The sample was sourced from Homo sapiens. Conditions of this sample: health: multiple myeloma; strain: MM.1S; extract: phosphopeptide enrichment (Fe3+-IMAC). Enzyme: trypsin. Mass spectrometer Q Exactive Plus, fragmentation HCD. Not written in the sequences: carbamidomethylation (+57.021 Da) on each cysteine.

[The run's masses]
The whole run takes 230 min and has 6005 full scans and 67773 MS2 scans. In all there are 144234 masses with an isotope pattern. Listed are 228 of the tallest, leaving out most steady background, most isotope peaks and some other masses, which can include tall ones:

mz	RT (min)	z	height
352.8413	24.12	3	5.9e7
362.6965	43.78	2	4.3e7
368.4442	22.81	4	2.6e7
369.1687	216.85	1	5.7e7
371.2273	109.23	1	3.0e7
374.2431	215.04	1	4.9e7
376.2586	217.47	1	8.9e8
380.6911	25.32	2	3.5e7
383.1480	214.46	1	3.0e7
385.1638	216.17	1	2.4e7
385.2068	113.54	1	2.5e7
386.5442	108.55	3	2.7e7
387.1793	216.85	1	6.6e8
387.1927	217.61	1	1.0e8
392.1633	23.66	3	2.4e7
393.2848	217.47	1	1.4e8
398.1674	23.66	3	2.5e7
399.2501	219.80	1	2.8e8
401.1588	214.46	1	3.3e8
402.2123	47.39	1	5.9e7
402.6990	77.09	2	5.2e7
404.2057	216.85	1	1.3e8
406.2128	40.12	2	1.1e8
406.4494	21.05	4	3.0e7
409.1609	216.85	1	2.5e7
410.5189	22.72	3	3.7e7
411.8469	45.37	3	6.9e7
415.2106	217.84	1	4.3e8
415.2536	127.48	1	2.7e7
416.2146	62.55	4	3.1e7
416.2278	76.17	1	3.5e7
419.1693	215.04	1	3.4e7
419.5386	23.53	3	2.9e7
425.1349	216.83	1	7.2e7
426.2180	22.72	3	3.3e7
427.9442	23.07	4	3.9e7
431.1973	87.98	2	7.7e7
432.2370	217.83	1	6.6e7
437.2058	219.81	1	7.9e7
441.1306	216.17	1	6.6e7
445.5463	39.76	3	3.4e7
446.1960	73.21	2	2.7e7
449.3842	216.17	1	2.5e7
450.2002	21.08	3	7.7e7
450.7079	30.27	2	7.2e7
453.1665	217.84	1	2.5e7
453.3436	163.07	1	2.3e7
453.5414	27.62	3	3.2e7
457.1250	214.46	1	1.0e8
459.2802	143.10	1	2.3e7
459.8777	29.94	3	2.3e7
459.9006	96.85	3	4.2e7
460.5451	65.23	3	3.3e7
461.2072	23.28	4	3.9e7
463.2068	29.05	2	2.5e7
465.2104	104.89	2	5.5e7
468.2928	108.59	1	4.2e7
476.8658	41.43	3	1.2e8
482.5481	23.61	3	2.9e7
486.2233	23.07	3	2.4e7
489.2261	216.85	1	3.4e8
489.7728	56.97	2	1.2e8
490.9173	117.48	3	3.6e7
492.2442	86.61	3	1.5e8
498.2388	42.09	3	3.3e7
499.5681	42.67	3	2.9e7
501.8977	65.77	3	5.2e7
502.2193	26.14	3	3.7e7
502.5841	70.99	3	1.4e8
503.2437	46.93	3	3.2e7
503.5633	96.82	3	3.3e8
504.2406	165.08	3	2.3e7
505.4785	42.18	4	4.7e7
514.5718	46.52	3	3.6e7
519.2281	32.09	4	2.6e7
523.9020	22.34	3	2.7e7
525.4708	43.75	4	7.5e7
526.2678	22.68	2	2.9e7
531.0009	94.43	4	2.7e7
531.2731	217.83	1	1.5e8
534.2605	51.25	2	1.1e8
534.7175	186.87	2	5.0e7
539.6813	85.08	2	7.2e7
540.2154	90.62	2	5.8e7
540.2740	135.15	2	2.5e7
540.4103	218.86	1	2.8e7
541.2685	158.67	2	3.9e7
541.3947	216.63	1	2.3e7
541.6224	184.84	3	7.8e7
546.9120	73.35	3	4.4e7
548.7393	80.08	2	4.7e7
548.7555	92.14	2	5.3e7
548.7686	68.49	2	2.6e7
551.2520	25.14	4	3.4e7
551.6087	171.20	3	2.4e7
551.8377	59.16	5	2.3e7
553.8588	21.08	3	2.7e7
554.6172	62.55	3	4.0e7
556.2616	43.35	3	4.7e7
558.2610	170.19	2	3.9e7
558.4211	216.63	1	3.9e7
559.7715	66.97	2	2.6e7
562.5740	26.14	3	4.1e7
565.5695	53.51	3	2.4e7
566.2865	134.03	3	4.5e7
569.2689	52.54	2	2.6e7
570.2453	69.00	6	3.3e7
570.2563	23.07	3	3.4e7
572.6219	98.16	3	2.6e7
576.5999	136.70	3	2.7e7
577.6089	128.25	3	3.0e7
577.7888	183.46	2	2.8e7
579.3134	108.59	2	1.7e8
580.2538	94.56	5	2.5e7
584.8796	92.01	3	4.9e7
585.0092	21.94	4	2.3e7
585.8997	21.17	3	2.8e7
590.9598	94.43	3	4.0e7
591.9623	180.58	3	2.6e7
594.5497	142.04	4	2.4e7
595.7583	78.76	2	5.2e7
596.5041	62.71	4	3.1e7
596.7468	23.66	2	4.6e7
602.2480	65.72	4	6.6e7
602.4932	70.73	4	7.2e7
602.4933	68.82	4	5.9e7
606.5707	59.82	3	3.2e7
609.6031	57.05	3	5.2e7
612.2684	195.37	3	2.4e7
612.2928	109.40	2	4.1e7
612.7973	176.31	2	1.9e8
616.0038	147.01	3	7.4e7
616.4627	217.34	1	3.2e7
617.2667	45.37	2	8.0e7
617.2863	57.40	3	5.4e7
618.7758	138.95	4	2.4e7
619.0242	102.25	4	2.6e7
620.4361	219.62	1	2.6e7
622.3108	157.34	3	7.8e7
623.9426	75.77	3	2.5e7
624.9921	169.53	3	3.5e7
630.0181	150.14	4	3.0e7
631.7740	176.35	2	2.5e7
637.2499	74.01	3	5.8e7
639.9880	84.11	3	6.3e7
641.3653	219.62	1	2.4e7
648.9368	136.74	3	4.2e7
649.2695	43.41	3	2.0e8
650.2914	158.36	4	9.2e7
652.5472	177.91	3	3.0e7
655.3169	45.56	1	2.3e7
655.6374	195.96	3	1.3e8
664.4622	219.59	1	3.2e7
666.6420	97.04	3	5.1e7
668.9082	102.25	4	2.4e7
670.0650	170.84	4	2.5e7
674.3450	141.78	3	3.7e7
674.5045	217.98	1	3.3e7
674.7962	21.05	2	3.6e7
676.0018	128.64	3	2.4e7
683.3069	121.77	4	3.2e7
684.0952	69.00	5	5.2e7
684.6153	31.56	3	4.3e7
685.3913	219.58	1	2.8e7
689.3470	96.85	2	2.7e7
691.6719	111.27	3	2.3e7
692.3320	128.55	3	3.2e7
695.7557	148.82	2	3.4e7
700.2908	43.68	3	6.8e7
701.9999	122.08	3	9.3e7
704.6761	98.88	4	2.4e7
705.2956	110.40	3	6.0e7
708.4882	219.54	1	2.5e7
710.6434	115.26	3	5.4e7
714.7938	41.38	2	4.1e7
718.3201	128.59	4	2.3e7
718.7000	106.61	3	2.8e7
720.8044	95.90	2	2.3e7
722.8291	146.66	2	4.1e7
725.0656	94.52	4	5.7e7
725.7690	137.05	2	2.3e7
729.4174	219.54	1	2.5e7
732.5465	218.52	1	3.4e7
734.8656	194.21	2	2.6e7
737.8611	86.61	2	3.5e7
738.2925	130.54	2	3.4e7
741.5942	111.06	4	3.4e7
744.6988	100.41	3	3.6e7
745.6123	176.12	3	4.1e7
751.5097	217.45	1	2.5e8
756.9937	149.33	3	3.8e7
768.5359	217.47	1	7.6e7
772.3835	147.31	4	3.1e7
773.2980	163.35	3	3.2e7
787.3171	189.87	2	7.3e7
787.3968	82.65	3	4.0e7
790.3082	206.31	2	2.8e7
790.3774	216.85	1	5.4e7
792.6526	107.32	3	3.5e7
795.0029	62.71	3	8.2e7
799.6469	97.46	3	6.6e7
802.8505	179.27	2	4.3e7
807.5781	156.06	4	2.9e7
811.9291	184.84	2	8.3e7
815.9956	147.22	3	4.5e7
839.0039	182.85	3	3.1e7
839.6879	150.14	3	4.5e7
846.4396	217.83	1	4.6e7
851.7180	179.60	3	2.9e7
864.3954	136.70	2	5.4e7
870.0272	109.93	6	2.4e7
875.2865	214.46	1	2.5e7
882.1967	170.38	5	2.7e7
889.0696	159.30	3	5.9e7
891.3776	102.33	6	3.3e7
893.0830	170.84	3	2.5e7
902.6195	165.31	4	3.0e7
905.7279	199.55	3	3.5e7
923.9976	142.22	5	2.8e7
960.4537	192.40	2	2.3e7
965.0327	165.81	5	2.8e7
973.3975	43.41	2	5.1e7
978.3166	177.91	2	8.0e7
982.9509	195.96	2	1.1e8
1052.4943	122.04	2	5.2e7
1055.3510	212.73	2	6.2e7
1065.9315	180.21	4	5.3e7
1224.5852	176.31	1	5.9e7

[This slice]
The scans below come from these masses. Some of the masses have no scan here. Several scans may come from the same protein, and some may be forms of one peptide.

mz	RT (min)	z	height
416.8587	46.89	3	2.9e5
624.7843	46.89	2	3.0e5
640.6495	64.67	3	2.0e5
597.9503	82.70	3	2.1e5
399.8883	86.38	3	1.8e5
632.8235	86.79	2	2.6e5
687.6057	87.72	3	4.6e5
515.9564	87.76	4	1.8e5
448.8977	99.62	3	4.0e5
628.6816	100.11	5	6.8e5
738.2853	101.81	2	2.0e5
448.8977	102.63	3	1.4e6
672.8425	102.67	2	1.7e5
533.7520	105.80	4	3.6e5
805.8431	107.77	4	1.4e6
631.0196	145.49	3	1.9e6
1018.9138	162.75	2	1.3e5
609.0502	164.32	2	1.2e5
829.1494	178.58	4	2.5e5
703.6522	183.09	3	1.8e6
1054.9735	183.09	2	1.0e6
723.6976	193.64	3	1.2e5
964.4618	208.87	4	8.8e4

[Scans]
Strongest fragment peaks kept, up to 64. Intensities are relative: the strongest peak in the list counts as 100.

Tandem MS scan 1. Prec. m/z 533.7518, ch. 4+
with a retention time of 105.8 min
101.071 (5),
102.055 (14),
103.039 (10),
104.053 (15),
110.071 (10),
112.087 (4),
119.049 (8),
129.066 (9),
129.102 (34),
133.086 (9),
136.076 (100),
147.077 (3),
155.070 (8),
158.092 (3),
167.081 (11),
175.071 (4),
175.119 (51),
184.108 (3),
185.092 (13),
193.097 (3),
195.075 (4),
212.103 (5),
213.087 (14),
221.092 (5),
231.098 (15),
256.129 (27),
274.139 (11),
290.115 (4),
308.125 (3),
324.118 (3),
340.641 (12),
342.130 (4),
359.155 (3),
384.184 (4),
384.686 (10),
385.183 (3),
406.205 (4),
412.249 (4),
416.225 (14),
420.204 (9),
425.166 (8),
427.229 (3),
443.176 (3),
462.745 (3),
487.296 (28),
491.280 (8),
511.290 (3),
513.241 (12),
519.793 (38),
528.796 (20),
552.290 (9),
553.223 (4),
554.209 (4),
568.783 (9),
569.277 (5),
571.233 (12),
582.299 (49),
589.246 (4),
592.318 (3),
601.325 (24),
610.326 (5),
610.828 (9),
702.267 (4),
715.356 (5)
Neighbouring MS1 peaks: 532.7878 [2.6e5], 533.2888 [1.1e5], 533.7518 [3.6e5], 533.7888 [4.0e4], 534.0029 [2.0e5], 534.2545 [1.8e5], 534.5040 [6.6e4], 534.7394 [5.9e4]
Ion assignments: 175.119 (y1 +R) | 487.296 (y4 +PSK) | 568.783 (y10^2+) | 359.155 (b3 +QTE) | 589.246 (b5 +TE) | 158.092 (y1-NH3) | 412.249 (y7-H3PO4^2+) | 491.280 (y9-H3PO4^2+) | 519.793 (y10-H3PO4^2+) | 601.325 (y11-H3PO4^2+) | 212.103 (b2-H2O) | 213.087 (b2-NH3) | 342.130 (b3-NH3) | 443.176 (b4-NH3) | 571.233 (b5-H2O) | 702.267 (b6-H2O) | 101.071 (a1) | 167.081 (int(PS-H2O)) | 185.092 (int(PS)) | 193.097 (int(YG-CO)) | 221.092 (int(YG)) | 231.098 (int(TE)) | 256.129 (int(SAP)) | 290.115 (int(YGS-H2O)) | 308.125 (int(YGS)) | 102.055 (imm(E)) | 104.053 (imm(M)) | 112.087 (imm(R-NH3)) | 136.076 (imm(Y))
Candidate: QTETEMLYGSAPRT[+79.9663]PSKR [0.75]; alternatively QTETEMLYGS[+79.9663]APRTPSKR [0.15]

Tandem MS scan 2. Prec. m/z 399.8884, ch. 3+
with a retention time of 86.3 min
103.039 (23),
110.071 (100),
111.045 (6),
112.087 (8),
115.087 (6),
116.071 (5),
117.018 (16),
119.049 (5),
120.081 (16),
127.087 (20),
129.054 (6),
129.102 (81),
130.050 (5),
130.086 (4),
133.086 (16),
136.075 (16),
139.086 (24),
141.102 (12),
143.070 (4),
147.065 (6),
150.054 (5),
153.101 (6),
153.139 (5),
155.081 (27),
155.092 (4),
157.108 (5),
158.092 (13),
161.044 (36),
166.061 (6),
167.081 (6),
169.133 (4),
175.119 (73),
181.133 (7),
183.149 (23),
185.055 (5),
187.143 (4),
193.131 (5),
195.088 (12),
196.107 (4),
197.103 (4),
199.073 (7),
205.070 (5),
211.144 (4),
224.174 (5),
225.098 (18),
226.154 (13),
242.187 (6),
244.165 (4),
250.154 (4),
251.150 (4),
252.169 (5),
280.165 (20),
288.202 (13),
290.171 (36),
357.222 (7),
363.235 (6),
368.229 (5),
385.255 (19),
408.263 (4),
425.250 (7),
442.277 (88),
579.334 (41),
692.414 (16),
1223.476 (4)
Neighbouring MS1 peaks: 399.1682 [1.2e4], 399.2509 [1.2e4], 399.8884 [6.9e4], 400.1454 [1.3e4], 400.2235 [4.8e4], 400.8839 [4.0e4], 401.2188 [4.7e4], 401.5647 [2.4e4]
Ion assignments: 175.119 (y1 +R) | 288.202 (y2 +I) | 385.255 (y3 +P) | 193.131 (y3^2+) | 442.277 (y4 +G) | 579.334 (y5 +H) | 290.171 (y5^2+) | 692.414 (y6 +I) | 157.108 (y1-H2O) | 158.092 (y1-NH3) | 368.229 (y3-NH3) | 425.250 (y4-NH3) | 167.081 (b2-H3PO4) | 280.165 (b3-H3PO4) | 408.263 (b4-H3PO4) | 127.087 (int(GP-CO)) | 155.081 (int(GP)) | 183.149 (int(PL-CO)) | 195.088 (int(HG)) | 211.144 (int(PL)) | 242.187 (int(LK)) | 251.150 (int(IH)) | 110.071 (imm(H)) | 112.087 (imm(R-NH3))
Candidate: S[+79.9663]PLKIHGPIR [0.99]

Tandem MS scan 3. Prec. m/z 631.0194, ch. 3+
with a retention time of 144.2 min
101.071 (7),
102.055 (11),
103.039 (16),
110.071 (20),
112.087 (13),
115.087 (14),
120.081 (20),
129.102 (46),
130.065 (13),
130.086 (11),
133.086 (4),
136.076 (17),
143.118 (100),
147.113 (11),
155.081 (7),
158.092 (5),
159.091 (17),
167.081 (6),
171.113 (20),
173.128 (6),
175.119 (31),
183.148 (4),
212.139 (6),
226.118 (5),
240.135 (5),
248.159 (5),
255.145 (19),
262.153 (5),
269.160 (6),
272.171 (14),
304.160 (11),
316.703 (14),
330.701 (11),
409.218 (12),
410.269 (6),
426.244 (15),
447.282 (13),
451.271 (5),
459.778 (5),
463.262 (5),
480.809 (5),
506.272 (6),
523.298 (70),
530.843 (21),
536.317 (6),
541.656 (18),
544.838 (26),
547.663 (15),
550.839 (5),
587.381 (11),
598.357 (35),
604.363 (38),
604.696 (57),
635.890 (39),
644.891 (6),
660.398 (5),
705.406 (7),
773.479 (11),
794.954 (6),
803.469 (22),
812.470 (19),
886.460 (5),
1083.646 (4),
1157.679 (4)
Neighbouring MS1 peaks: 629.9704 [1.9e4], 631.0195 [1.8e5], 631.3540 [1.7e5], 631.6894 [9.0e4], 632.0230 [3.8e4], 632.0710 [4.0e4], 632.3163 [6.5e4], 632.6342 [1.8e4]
Ion assignments: 175.119 (y1 +R) | 272.171 (y2 +P) | 426.244 (y4 +PG) | 523.298 (y5 +P) | 262.153 (y5^2+) | 171.113 (b2 +AV) | 480.809 (b9^2+) | 544.838 (b10^2+ +Q) | 158.092 (y1-NH3) | 255.145 (y2-NH3) | 409.218 (y4-NH3) | 506.272 (y5-NH3) | 705.406 (y7-H3PO4) | 635.890 (b12-H3PO4^2+) | 143.118 (a2) | 598.357 (p-H3PO4^3+) | 155.081 (int(PG)) | 101.071 (imm(Q)) | 112.087 (imm(R-NH3))
Candidate: AVPGRRPILQLS[+79.9663]PPGPR [0.90]

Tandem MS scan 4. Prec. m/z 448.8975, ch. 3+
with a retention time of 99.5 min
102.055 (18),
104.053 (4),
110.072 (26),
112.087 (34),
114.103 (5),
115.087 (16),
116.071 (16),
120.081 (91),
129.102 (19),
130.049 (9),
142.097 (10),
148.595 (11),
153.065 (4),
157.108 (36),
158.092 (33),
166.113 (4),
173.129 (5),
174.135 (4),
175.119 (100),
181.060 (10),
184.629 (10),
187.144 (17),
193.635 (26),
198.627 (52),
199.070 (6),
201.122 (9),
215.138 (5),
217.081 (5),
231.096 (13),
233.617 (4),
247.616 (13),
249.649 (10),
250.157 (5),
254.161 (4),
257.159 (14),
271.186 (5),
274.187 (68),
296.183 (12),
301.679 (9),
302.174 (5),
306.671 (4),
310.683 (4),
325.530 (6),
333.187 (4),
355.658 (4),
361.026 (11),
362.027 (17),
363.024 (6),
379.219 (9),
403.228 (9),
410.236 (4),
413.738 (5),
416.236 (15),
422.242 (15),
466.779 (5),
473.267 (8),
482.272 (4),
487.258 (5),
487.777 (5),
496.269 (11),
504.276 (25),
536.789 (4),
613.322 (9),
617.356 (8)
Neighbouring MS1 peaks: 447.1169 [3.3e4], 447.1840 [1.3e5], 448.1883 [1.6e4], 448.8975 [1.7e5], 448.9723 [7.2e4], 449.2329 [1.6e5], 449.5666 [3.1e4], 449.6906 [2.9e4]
Ion assignments: 175.119 (y1 +R) | 274.187 (y2 +V) | 403.228 (y3 +E) | 504.276 (y4 +T) | 617.356 (y5 +L) | 157.108 (b2^2+ +RR) | 247.616 (b3^2+ +T[+79.9663]) | 158.092 (y1-NH3) | 257.159 (y2-NH3) | 296.183 (b2-NH3) | 148.595 (b2-NH3^2+) | 198.627 (b3-H3PO4^2+) | 355.658 (b5-H2O^2+) | 416.236 (p-H3PO4^3+) | 173.129 (int(SL-CO)) | 187.144 (int(LT-CO)) | 201.122 (int(SL)) | 215.138 (int(LT)) | 231.096 (int(TE)) | 102.055 (imm(E)) | 112.087 (imm(R-NH3)) | 120.081 (imm(F))
Candidate: RRT[+79.9663]FSLTEVR [0.90]; alternatively RRTFS[+79.9663]LTEVR [0.10]

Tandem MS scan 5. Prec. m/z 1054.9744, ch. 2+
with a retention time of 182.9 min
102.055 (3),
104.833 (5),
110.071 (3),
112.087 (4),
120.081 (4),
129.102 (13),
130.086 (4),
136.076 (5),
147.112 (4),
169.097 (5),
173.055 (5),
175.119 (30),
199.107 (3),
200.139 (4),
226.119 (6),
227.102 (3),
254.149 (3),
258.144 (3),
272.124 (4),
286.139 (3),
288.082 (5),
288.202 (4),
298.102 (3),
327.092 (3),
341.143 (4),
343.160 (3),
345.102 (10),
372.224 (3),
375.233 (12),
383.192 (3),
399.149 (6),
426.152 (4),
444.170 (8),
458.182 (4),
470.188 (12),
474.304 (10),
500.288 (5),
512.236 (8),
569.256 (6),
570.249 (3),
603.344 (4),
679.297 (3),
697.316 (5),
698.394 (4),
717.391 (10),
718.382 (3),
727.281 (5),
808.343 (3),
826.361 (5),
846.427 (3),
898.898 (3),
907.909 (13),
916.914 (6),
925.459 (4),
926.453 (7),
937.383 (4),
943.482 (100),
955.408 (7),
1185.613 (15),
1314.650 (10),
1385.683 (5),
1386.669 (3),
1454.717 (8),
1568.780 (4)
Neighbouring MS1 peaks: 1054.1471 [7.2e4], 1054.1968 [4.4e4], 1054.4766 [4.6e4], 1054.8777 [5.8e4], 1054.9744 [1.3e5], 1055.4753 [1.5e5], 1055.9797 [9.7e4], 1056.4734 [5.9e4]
Ion assignments: 175.119 (y1 +R) | 288.202 (y2 +L) | 375.233 (y3 +S) | 474.304 (y4 +V) | 603.344 (y5 +E) | 717.391 (y6 +N) | 846.427 (y7 +E) | 943.482 (y8 +P) | 1185.613 (y10 +EI) | 1314.650 (y11 +E) | 1385.683 (y12 +A) | 272.124 (b3 +VGD) | 444.170 (b5 +GD) | 926.453 (y8-NH3) | 1454.717 (y13-H3PO4) | 697.316 (b8-H3PO4) | 826.361 (b9-H3PO4) | 955.408 (b10-H3PO4) | 129.102 (a2) | 173.055 (int(GD)) | 199.107 (int(PE-CO)) | 227.102 (int(PE)) | 286.139 (int(GDL)) | 288.082 (int(DGD)) | 341.143 (int(PEN)) | 343.160 (int(NEV)) | 345.102 (int(GDGD)) | 470.188 (int(PENE)) | 569.256 (int(PENEV)) | 102.055 (imm(E)) | 112.087 (imm(R-NH3))
Candidate: VGDGDLS[+79.9663]AEEIPENEVSLR [0.99]

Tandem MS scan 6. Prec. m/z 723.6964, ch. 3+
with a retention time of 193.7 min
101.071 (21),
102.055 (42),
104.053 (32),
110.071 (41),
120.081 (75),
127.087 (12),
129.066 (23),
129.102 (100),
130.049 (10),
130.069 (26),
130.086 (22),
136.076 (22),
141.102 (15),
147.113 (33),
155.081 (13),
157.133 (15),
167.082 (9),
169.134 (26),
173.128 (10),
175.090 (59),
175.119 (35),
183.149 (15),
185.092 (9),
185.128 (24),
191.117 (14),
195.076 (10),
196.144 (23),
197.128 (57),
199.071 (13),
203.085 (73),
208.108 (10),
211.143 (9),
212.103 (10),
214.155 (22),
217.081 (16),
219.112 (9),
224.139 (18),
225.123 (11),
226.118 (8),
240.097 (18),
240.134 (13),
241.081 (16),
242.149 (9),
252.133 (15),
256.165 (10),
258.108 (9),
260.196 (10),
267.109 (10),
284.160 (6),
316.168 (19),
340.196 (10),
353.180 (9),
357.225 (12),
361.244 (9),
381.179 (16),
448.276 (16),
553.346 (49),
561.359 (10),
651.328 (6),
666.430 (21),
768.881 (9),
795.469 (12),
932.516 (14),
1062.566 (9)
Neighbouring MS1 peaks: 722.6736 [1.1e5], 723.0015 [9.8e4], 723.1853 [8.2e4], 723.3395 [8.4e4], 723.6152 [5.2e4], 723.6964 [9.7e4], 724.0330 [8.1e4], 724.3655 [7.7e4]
Ion assignments: 147.113 (y1 +K) | 260.196 (y2 +L) | 361.244 (y3 +T) | 448.276 (y4 +S) | 561.359 (y5 +L) | 242.149 (b2 +QL) | 129.102 (y1-H2O) | 130.086 (y1-NH3) | 224.139 (b2-H2O) | 225.123 (b2-NH3) | 353.180 (b3-H2O) | 101.071 (a1) | 214.155 (a2) | 102.055 (imm(E))
Candidate: QLEES[+79.9663]VSEKEQQLLSTLK [0.65]; alternatively QLEESVS[+79.9663]EKEQQLLSTLK [0.25]

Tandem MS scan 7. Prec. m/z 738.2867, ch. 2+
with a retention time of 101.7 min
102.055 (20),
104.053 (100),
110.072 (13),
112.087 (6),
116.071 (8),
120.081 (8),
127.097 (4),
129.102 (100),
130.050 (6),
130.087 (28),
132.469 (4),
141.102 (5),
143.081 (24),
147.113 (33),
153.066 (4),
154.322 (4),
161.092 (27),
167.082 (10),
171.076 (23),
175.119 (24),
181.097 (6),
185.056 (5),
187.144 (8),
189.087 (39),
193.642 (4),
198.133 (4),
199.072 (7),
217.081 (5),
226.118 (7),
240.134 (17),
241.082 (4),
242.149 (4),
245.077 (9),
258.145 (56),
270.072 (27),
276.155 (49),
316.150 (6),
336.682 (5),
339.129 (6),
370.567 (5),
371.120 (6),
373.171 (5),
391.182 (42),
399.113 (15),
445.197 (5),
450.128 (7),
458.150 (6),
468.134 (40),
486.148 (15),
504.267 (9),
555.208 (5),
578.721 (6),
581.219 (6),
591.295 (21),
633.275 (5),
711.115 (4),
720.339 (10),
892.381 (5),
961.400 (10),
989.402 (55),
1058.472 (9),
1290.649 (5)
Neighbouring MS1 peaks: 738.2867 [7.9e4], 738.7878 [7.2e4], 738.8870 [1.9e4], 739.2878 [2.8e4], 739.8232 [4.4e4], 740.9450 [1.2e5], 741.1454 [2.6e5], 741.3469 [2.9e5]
Ion assignments: 147.113 (y1 +K) | 276.155 (y2 +E) | 391.182 (y3 +D) | 504.267 (y4 +I) | 591.295 (y5 +S) | 720.339 (y6 +E) | 892.381 (y8 +GD) | 578.721 (y10^2+ +PS[+79.9663]) | 189.087 (b2 +TS) | 129.102 (y1-H2O) | 130.087 (y1-NH3) | 258.145 (y2-H2O) | 373.171 (y3-H2O) | 961.400 (y9-H3PO4) | 1058.472 (y10-H3PO4) | 171.076 (b2-H2O) | 161.092 (a2) | 199.072 (int(ES-H2O)) | 217.081 (int(ES)) | 245.077 (int(DE)) | 316.150 (int(SID)) | 102.055 (imm(E)) | 104.053 (imm(M))
Candidate: TSMPS[+79.9663]GDESIDEK [0.98]

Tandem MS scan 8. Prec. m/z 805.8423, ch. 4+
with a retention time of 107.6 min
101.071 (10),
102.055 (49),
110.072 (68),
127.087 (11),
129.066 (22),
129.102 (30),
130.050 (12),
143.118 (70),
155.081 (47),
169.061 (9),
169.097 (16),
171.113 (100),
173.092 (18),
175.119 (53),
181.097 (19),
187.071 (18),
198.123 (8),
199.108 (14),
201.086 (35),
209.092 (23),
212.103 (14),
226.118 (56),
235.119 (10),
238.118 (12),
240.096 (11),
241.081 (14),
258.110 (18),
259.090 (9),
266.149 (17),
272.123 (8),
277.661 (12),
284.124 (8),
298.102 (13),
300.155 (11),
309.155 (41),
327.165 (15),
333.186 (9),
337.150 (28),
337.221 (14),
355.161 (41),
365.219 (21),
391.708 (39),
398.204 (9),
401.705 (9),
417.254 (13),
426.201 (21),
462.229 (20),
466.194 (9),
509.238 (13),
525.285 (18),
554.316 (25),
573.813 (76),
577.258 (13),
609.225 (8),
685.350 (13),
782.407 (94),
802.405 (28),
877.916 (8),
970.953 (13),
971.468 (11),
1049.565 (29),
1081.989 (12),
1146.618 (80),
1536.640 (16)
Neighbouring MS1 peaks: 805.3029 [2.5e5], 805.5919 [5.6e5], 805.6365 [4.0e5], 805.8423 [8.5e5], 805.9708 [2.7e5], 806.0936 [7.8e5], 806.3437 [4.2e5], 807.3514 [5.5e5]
Ion assignments: 175.119 (y1 +R) | 417.254 (y3 +NK) | 554.316 (y4 +H) | 277.661 (y4^2+) | 685.350 (y5 +M) | 782.407 (y6 +P) | 391.708 (y6^2+) | 1049.565 (y9 +PAV) | 525.285 (y9^2+) | 1146.618 (y10 +P) | 573.813 (y10^2+) | 171.113 (b2 +VA) | 300.155 (b3 +E) | 877.916 (y16-H3PO4^2+) | 970.953 (y18-H3PO4^2+) | 143.118 (a2) | 101.071 (int(GA-CO)) | 127.087 (int(PG-CO)) | 129.066 (int(GA)) | 155.081 (int(PG)) | 169.061 (int(GE-H2O)) | 169.097 (int(PA)) | 173.092 (int(AT)) | 187.071 (int(GE)) | 201.086 (int(AE)) | 226.118 (int(PGA)) | 235.119 (int(HP)) | 240.096 (int(GAE-H2O)) | 241.081 (int(EE-H2O)) | 258.110 (int(GAE)) | 259.090 (int(EE)) | 266.149 (int(PPA)) | 272.123 (int(AEA)) | 284.124 (int(EPG)) | 355.161 (int(AEPG)) | 365.219 (int(PPAV)) | 426.201 (int(PGAEA)) | 102.055 (imm(E)) | 110.072 (imm(H))
Candidate: VAEPGAEATS[+79.9663]STGEES[+79.9663]GSEHPPAVPMHNKR selected as M+1 [0.20]; alternatively VAEPGAEATSS[+79.9663]TGEES[+79.9663]GSEHPPAVPMHNKR selected as M+1 [0.15]; alternatively VAEPGAEAT[+79.9663]SSTGEES[+79.9663]GSEHPPAVPMHNKR selected as M+1 [0.10]; alternatively VAEPGAEATS[+79.9663]STGEESGS[+79.9663]EHPPAVPMHNKR selected as M+1 [0.10]

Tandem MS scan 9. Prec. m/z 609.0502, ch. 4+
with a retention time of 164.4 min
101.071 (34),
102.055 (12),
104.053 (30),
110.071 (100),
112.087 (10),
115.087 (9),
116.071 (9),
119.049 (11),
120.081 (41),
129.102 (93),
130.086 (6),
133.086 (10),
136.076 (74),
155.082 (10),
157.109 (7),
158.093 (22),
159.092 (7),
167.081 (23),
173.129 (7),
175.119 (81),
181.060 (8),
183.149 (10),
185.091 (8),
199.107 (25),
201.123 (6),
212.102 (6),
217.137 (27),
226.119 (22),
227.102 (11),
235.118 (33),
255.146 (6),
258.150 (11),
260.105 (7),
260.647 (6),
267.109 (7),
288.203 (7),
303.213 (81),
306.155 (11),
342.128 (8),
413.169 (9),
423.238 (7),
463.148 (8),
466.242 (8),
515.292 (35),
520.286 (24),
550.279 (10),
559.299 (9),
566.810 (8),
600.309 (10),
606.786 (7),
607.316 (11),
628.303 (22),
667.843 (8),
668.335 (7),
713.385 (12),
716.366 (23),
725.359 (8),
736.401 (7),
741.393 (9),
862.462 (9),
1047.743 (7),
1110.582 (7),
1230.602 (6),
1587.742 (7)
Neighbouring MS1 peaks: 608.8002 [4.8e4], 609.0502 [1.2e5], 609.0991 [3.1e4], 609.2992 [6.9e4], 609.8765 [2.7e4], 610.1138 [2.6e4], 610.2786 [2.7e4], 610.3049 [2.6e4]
Ion assignments: 175.119 (y1 +R) | 423.238 (y3 +TF) | 520.286 (y4 +P) | 260.647 (y4^2+) | 607.316 (y5 +S) | 736.401 (y13^2+) | 157.109 (y1-H2O) | 158.093 (y1-NH3) | 120.081 (b2-H2O^2+) | 101.071 (imm(Q)) | 102.055 (imm(E)) | 110.071 (imm(H)) | 112.087 (imm(R-NH3))
Candidate: KQDS[+79.9663]GHLDLRNPEAALSPTFR selected as M+1 [0.90]

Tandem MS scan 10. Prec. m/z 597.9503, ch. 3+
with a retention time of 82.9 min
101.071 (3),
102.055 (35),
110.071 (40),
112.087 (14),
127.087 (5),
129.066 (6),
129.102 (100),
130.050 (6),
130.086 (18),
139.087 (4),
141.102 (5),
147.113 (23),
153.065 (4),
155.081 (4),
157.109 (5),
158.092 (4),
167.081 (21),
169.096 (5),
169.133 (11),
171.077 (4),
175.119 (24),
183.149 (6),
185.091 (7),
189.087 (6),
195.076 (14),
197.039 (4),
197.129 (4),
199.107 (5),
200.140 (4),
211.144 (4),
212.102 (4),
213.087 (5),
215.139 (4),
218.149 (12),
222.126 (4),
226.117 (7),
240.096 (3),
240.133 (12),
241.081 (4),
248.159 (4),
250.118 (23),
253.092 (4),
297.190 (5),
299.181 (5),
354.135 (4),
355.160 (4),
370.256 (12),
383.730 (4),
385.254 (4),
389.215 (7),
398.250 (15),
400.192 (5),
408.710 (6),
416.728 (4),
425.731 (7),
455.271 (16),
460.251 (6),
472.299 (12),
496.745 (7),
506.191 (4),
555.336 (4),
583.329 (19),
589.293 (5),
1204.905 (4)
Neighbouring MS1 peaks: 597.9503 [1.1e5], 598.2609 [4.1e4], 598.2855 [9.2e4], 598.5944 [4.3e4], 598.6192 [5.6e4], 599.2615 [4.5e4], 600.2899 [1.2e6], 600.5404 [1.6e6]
Ion assignments: 147.113 (y1 +K) | 218.149 (y2 +A) | 389.215 (y4 +GN) | 460.251 (y5 +A) | 589.293 (y6 +E) | 408.710 (y9^2+ +GGL) | 299.181 (b3 +RAA) | 398.250 (b4 +V) | 455.271 (b5 +G) | 583.329 (b6 +Q) | 129.102 (y1-H2O) | 130.086 (y1-NH3) | 200.140 (y2-H2O) | 496.745 (b11-H3PO4^2+) | 370.256 (a4) | 555.336 (a6) | 212.102 (int(PGG)) | 101.071 (imm(Q)) | 102.055 (imm(E)) | 112.087 (imm(R-NH3))
Candidate: RAAVGQES[+79.9663]PGGLEAGNAK [0.99]

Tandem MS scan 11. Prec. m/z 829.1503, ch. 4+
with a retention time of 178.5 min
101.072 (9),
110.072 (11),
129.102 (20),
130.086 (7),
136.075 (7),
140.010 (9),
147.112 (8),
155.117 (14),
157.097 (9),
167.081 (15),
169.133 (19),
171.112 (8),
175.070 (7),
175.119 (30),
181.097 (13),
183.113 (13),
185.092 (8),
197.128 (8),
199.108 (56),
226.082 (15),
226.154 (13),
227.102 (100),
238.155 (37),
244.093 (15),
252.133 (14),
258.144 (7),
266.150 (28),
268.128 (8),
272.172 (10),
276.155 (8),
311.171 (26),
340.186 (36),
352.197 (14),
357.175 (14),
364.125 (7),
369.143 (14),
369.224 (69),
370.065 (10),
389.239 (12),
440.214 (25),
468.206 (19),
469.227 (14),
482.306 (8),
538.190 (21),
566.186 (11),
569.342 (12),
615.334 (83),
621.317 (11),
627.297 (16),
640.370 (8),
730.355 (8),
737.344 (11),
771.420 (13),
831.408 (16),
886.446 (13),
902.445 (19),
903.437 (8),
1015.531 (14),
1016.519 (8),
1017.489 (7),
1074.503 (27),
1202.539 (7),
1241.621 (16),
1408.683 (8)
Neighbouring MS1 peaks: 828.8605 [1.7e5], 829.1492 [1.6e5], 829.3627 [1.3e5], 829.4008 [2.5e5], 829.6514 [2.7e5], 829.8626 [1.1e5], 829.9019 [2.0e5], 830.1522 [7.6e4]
Ion assignments: 147.112 (y1 +K) | 276.155 (y2 +E) | 389.239 (y3 +L) | 615.334 (y5 +PE) | 730.355 (y6 +D) | 831.408 (y7 +T) | 902.445 (y8 +A) | 1015.531 (y9 +L) | 1241.621 (y11 +PE) | 621.317 (y11^2+) | 370.065 (b3 +SDS[+79.9663]) | 566.186 (b5 +PV) | 129.102 (y1-H2O) | 130.086 (y1-NH3) | 258.144 (y2-H2O) | 357.175 (y6-NH3^2+) | 369.143 (b4-H3PO4) | 468.206 (b5-H3PO4) | 737.344 (b8-H3PO4) | 175.070 (a2) | 538.190 (a5) | 340.186 (int(PEL)) | 364.125 (int(S[+79.9663]PV)) | 469.227 (int(PELE)) | 627.297 (int(PELATD))
Candidate: SDS[+79.9663]PVPTAPTSGGPKPSTASAVPELATDPELEK [0.75]; alternatively S[+79.9663]DSPVPTAPTSGGPKPSTASAVPELATDPELEK [0.15]

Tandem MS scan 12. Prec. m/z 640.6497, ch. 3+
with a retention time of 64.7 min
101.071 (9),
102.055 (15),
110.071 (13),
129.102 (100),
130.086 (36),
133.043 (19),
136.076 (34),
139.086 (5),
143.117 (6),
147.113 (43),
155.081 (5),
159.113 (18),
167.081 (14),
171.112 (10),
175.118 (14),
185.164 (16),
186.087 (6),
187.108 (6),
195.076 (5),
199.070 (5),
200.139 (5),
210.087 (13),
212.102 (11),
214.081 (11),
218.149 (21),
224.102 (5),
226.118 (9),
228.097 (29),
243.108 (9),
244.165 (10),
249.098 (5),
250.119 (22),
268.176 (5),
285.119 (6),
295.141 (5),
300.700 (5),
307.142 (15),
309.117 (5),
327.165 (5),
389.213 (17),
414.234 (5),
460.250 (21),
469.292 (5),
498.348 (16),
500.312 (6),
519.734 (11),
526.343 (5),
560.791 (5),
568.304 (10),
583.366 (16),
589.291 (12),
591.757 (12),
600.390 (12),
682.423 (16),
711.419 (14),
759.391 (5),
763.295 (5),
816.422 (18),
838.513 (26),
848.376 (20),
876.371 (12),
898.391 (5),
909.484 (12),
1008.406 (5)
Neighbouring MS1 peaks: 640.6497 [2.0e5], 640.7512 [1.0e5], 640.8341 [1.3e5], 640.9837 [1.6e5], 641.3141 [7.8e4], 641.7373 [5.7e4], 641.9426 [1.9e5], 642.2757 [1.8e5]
Against scan 10, this peptide measures about 128.10 Da heavier. Recurring here: scan 10's y1, y2, y4, y5 and y6. Moved by the same mass: that scan's b4 to 526.343 (b5 here), b5 to 583.366 (b6 here), b6 to 711.419 (b7 here).
Ion assignments: 147.113 (y1 +K) | 218.149 (y2 +A) | 389.213 (y4 +GN) | 460.250 (y5 +A) | 589.291 (y6 +E) | 759.391 (y8 +GL) | 816.422 (y9 +G) | 526.343 (b5) | 583.366 (b6 +G) | 711.419 (b7 +Q) | 129.102 (y1-H2O) | 130.086 (y1-NH3) | 200.139 (y2-H2O) | 268.176 (b2-NH3) | 909.484 (b9-H3PO4) | 560.791 (b12-H3PO4^2+) | 498.348 (a5) | 212.102 (int(PGG)) | 243.108 (int(AGN)) | 101.071 (imm(Q)) | 102.055 (imm(E))
Candidate: KRAAVGQES[+79.9663]PGGLEAGNAK [0.99]

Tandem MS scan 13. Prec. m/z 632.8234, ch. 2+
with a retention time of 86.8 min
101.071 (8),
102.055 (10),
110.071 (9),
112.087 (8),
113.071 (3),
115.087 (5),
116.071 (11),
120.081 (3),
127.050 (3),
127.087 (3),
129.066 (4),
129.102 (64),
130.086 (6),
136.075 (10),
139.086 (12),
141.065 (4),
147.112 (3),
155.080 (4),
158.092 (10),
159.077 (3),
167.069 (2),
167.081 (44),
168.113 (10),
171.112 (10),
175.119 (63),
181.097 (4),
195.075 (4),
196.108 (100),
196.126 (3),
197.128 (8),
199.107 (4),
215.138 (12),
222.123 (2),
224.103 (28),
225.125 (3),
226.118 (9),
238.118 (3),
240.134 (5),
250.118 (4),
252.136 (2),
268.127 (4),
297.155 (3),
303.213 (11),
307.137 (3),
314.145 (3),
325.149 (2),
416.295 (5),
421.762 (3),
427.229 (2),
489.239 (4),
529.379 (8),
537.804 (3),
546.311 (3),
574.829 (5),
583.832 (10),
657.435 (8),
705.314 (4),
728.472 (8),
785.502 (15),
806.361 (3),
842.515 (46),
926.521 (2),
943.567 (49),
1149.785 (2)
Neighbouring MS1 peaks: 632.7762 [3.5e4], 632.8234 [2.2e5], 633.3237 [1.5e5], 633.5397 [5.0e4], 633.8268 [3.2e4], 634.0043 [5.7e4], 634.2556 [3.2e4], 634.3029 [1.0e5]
Ion assignments: 175.119 (y1 +R) | 303.213 (y2 +K) | 416.295 (y3 +L) | 529.379 (y4 +L) | 657.435 (y5 +Q) | 728.472 (y6 +A) | 785.502 (y7 +G) | 842.515 (y8 +G) | 421.762 (y8^2+) | 943.567 (y9 +T) | 158.092 (y1-NH3) | 127.050 (b2-H3PO4) | 224.103 (b3-H3PO4) | 325.149 (b4-H3PO4) | 583.832 (p-H3PO4^2+) | 314.145 (int(GGAQ)) | 101.071 (imm(Q)) | 112.087 (imm(R-NH3))
Candidate: GS[+79.9663]PTGGAQLLKR [0.98]

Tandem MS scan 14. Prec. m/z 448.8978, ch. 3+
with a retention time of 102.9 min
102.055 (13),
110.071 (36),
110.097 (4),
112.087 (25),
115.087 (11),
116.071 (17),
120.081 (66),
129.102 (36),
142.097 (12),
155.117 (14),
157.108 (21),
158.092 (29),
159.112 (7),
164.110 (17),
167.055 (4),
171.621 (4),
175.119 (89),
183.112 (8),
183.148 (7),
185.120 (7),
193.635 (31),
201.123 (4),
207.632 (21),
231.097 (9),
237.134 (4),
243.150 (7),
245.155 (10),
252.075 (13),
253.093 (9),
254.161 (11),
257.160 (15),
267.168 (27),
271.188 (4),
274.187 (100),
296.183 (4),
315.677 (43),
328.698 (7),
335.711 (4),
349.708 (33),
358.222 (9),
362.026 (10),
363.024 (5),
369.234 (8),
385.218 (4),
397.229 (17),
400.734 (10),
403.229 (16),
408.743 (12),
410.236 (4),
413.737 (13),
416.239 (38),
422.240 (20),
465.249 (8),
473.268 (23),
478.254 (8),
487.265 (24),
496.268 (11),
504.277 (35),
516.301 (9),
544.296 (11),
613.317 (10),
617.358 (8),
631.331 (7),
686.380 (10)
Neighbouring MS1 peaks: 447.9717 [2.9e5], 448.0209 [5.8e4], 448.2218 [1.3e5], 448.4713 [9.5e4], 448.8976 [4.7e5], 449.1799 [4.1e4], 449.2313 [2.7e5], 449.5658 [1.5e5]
Same precursor as scan 4, but 3 min later. A modification may sit on another residue here, which would move the fragments between the two sites. The peaks in common include that scan's b2^2+, y1, y2, y3, y4 and y5.
Ion assignments: 175.119 (y1 +R) | 274.187 (y2 +V) | 403.229 (y3 +E) | 504.277 (y4 +T) | 617.358 (y5 +L) | 157.108 (b2^2+ +RR) | 207.632 (b3^2+ +T) | 158.092 (y1-NH3) | 257.160 (y2-NH3) | 385.218 (y3-H2O) | 686.380 (y6-H3PO4) | 296.183 (b2-NH3) | 397.229 (b3-NH3) | 544.296 (b4-NH3) | 315.677 (b5-H3PO4^2+) | 487.265 (b8-H3PO4^2+) | 416.239 (p-H3PO4^3+) | 231.097 (int(TE)) | 102.055 (imm(E)) | 112.087 (imm(R-NH3)) | 120.081 (imm(F))
Candidate: RRTFS[+79.9663]LTEVR [0.98]

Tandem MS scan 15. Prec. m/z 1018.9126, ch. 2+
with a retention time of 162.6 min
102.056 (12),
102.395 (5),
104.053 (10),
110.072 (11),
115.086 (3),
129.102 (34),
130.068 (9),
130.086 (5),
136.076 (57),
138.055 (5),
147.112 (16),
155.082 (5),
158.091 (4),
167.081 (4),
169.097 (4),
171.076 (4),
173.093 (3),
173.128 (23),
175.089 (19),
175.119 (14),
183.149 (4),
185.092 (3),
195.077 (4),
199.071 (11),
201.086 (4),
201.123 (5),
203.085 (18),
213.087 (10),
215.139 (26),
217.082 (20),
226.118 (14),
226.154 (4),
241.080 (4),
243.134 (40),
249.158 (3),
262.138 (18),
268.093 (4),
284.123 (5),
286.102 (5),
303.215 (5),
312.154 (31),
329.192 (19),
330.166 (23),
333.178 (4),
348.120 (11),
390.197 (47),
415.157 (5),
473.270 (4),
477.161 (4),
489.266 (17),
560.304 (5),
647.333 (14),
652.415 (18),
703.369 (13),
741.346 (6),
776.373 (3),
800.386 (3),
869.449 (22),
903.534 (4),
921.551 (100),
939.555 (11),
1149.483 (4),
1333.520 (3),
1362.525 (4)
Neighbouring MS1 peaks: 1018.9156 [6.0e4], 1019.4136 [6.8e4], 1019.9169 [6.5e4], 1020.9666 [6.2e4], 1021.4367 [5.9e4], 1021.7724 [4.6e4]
Ion assignments: 147.112 (y1 +K) | 262.138 (y2 +D) | 333.178 (y3 +A) | 390.197 (y4 +G) | 489.266 (y5 +V) | 560.304 (y6 +A) | 647.333 (y7 +S) | 776.373 (y8 +E) | 1149.483 (y11 +EED) | 243.134 (b2 +LE) | 330.166 (b3 +S) | 129.102 (y1-H2O) | 130.086 (y1-NH3) | 1333.520 (y13-H3PO4) | 312.154 (b3-H2O) | 215.139 (a2) | 102.056 (imm(E)) | 136.076 (imm(Y))
Candidate: LESLYS[+79.9663]DEEDESAVGADK [0.95]

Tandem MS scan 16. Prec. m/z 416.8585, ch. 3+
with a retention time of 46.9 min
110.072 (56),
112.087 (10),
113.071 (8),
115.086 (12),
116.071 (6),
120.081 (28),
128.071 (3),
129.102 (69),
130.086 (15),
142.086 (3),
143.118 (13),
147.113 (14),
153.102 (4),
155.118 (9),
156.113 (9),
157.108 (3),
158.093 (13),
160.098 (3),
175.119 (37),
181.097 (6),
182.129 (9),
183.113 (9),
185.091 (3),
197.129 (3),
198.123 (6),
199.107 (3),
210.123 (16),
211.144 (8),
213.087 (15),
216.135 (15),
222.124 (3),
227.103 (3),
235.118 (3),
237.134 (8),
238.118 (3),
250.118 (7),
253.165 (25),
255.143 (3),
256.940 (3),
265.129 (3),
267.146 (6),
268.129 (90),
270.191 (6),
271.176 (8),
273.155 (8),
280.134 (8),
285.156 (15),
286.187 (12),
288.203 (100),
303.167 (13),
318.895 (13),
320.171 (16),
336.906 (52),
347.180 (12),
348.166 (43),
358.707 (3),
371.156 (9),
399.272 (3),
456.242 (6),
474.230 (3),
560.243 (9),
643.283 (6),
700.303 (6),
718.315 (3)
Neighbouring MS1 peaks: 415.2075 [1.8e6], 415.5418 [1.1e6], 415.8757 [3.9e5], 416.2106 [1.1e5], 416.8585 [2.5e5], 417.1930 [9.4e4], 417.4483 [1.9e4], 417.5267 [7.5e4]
Ion assignments: 175.119 (y1 +R) | 288.203 (y2 +I) | 129.102 (b2^2+ +KK) | 157.108 (y1-H2O) | 158.093 (y1-NH3) | 270.191 (y2-H2O) | 271.176 (y2-NH3) | 112.087 (imm(R-NH3))
Candidate: KKCDY[+79.9663]WIR [0.90]

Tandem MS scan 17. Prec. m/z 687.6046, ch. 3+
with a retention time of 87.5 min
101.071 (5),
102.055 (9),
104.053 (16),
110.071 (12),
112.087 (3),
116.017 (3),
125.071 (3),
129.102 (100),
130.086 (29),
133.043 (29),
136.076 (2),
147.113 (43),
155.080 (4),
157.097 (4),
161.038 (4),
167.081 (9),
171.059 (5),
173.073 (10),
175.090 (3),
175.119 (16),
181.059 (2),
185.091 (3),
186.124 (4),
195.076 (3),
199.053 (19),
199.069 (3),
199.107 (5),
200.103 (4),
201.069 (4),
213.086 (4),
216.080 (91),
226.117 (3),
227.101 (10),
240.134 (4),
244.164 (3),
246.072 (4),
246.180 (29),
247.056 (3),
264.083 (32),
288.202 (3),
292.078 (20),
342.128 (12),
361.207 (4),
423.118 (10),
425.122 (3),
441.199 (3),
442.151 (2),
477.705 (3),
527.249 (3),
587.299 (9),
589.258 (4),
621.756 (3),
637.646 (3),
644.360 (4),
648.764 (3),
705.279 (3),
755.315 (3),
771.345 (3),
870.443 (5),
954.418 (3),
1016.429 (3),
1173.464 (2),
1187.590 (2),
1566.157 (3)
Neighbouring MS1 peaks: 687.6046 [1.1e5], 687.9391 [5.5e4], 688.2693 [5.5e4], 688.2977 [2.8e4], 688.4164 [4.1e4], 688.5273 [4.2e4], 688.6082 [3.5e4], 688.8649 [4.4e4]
Ion assignments: 147.113 (y1 +K) | 246.180 (y2 +V) | 361.207 (y3 +D) | 587.299 (y5 +PE) | 292.078 (b2 +CM) | 423.118 (b3 +M) | 129.102 (y1-H2O) | 130.086 (y1-NH3) | 771.345 (y7-H3PO4) | 133.043 (a1) | 264.083 (a2) | 342.128 (int(PED)) | 441.199 (int(PEDV)) | 101.071 (imm(Q)) | 102.055 (imm(E)) | 104.053 (imm(M)) | 110.071 (imm(H)) | 112.087 (imm(R-NH3)) | 136.076 (imm(Y))
Candidate: CMMAQYNRHDS[+79.9663]PEDVK [0.85]

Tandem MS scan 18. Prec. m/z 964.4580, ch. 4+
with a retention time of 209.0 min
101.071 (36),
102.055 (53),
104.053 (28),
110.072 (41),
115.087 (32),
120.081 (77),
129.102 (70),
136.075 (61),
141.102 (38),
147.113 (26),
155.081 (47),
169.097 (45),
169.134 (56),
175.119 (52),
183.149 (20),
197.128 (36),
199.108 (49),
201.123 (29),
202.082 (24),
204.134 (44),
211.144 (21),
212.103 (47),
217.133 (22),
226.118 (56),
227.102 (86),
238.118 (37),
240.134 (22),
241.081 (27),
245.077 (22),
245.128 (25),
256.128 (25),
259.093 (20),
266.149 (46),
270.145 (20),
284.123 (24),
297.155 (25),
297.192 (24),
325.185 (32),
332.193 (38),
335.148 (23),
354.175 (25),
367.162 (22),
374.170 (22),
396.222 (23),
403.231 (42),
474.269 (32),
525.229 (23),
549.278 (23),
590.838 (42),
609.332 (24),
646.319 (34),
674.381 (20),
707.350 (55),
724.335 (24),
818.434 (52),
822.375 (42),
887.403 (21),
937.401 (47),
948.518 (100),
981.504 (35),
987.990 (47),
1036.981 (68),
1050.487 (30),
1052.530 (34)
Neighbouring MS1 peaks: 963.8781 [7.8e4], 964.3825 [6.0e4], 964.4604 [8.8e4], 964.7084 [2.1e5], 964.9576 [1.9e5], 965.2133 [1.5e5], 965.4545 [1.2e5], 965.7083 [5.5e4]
Ion assignments: 147.113 (y1 +K) | 204.134 (y2 +G) | 332.193 (y3 +Q) | 403.231 (y4 +A) | 474.269 (y5 +A) | 674.381 (y7 +SL) | 818.434 (y9 +GS) | 981.504 (y10 +Y) | 1052.530 (y11 +A) | 169.097 (b2 +AP) | 226.118 (b3 +G) | 396.222 (b5 +GL) | 646.319 (b7 +SY) | 887.403 (b18^2+) | 1036.981 (b21^2+ +LAD) | 129.102 (y1-H2O) | 987.990 (b21-H3PO4^2+) | 141.102 (a2) | 212.103 (int(PGG)) | 240.134 (int(PAA)) | 284.123 (int(ADP)) | 325.185 (int(PGGL)) | 101.071 (imm(Q)) | 104.053 (imm(M)) | 110.072 (imm(H)) | 120.081 (imm(F)) | 136.075 (imm(Y))
Candidate: APGGLSYPAAS[+79.9663]PTPHAAFLADPVSNMAMAYGSSLAAQGK [0.70]; alternatively APGGLSYPAASPT[+79.9663]PHAAFLADPVSNMAMAYGSSLAAQGK [0.15]

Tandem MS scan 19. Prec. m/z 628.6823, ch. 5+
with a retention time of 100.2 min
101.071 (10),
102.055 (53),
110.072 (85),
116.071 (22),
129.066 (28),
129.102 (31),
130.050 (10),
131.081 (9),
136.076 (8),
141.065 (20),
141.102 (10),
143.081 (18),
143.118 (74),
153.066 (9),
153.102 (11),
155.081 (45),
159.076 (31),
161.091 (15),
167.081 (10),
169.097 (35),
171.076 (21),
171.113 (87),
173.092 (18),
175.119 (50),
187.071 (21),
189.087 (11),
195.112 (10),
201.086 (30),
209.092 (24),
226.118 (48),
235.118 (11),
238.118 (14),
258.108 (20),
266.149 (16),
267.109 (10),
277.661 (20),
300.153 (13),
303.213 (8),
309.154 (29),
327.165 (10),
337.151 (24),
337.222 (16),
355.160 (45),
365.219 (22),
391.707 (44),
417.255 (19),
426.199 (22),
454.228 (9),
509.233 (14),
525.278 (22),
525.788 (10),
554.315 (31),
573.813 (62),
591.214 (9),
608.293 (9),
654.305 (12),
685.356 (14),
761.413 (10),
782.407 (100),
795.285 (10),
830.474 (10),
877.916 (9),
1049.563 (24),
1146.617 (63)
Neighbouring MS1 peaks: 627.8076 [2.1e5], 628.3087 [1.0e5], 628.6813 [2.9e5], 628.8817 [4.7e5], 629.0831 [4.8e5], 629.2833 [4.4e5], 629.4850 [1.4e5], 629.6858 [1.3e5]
Ion assignments: 175.119 (y1 +R) | 303.213 (y2 +K) | 417.255 (y3 +N) | 554.315 (y4 +H) | 277.661 (y4^2+) | 685.356 (y5 +M) | 782.407 (y6 +P) | 391.707 (y6^2+) | 1049.563 (y9 +PAV) | 1146.617 (y10 +P) | 573.813 (y10^2+) | 171.113 (b2 +VA) | 300.153 (b3 +E) | 454.228 (b5 +PG) | 654.305 (b7 +AE) | 877.916 (y16-H3PO4^2+) | 153.102 (b2-H2O) | 143.118 (a2) | 101.071 (int(GA-CO)) | 129.066 (int(GA)) | 131.081 (int(TG-CO)) | 141.065 (int(TG-H2O)) | 141.102 (int(PA-CO)) | 155.081 (int(PG)) | 159.076 (int(TG)) | 161.091 (int(TS-CO)) | 169.097 (int(PA)) | 171.076 (int(TS-H2O)) | 173.092 (int(AT)) | 187.071 (int(GE)) | 189.087 (int(TS)) | 195.112 (int(PP)) | 201.086 (int(AE)) | 226.118 (int(PGA)) | 235.118 (int(HP)) | 258.108 (int(GAE)) | 266.149 (int(PPA)) | 267.109 (int(EH)) | 355.160 (int(AEPG)) | 365.219 (int(PPAV)) | 426.199 (int(PGAEA)) | 608.293 (int(PMHNK)) | 102.055 (imm(E)) | 110.072 (imm(H))
Candidate: VAEPGAEATSSTGEES[+79.9663]GSEHPPAVPMHNKR [0.45]; alternatively VAEPGAEATSSTGEESGS[+79.9663]EHPPAVPMHNKR [0.20]; alternatively VAEPGAEATSS[+79.9663]TGEESGSEHPPAVPMHNKR [0.05]; alternatively VAEPGAEATS[+79.9663]STGEESGSEHPPAVPMHNKR [0.05]

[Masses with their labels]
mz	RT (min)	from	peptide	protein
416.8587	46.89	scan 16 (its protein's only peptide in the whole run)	KKCDY[+79.9663]WIR	LCN2 (rests on one peptide)
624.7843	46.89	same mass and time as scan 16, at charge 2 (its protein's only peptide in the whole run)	KKCDY[+79.9663]WIR	LCN2 (rests on one peptide)
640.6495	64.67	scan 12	KRAAVGQES[+79.9663]PGGLEAGNAK	PDS5A
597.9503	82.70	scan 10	RAAVGQES[+79.9663]PGGLEAGNAK	PDS5A
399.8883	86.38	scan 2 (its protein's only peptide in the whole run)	S[+79.9663]PLKIHGPIR	USP37 (rests on one peptide)
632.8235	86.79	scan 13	GS[+79.9663]PTGGAQLLKR	RRP1B
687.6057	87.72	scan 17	CMMAQYNRHDS[+79.9663]PEDVK	STIP1
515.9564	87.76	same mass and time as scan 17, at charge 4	CMMAQYNRHDS[+79.9663]PEDVK	STIP1
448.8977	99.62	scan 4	RRT[+79.9663]FSLTEVR (site uncertain)	KIF4A
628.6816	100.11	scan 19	VAEPGAEATSSTGEES[+79.9663]GSEHPPAVPMHNKR (only a guess)	RRP1B, if the peptide is right
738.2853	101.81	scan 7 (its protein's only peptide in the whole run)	TSMPS[+79.9663]GDESIDEK	ERCC6 (rests on one peptide)
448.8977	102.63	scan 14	RRTFS[+79.9663]LTEVR	KIF4A
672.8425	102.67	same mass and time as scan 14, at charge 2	RRTFS[+79.9663]LTEVR	KIF4A
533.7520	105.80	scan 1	QTETEMLYGSAPRT[+79.9663]PSKR (site uncertain)	PRC1
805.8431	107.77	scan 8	VAEPGAEATS[+79.9663]STGEES[+79.9663]GSEHPPAVPMHNKR selected as M+1 (only a guess)	RRP1B, if the peptide is right
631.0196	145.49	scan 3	AVPGRRPILQLS[+79.9663]PPGPR	FNBP4
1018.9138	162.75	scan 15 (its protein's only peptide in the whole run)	LESLYS[+79.9663]DEEDESAVGADK	SLC12A4 (rests on one peptide)
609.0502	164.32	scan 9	KQDS[+79.9663]GHLDLRNPEAALSPTFR selected as M+1	METTL3
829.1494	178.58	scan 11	SDS[+79.9663]PVPTAPTSGGPKPSTASAVPELATDPELEK (site uncertain)	METTL3
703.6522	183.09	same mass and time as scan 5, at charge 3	VGDGDLS[+79.9663]AEEIPENEVSLR	RRP1B
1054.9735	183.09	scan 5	VGDGDLS[+79.9663]AEEIPENEVSLR	RRP1B
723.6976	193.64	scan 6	QLEES[+79.9663]VSEKEQQLLSTLK (site uncertain)	KIF4A
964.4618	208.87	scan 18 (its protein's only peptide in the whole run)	APGGLSYPAAS[+79.9663]PTPHAAFLADPVSNMAMAYGSSLAAQGK (site uncertain)	YIF1B (rests on one peptide)

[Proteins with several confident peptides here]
- Scans 4, 6 and 14: 2 peptides of Chromosome-associated kinesin KIF4A (KIF4A, O95239). These scans cover residues 797-806 and 947-964 of its 1232 residues.
- Scans 5 and 13: 2 peptides of Ribosomal RNA processing protein 1 homolog B (RRP1B, Q14684). These scans cover residues 239-257 and 512-523 of its 758 residues. Scans 8 and 19 may belong here too.
- Scans 9 and 11: 2 peptides of N(6)-adenosine-methyltransferase catalytic subunit METTL3 (METTL3, Q86U44). These scans cover residues 27-80 of its 580 residues.
- Scans 10 and 12: 2 peptides of Sister chromatid cohesion protein PDS5 homolog A (PDS5A, Q29RF7). These scans cover residues 1297-1315 of its 1337 residues.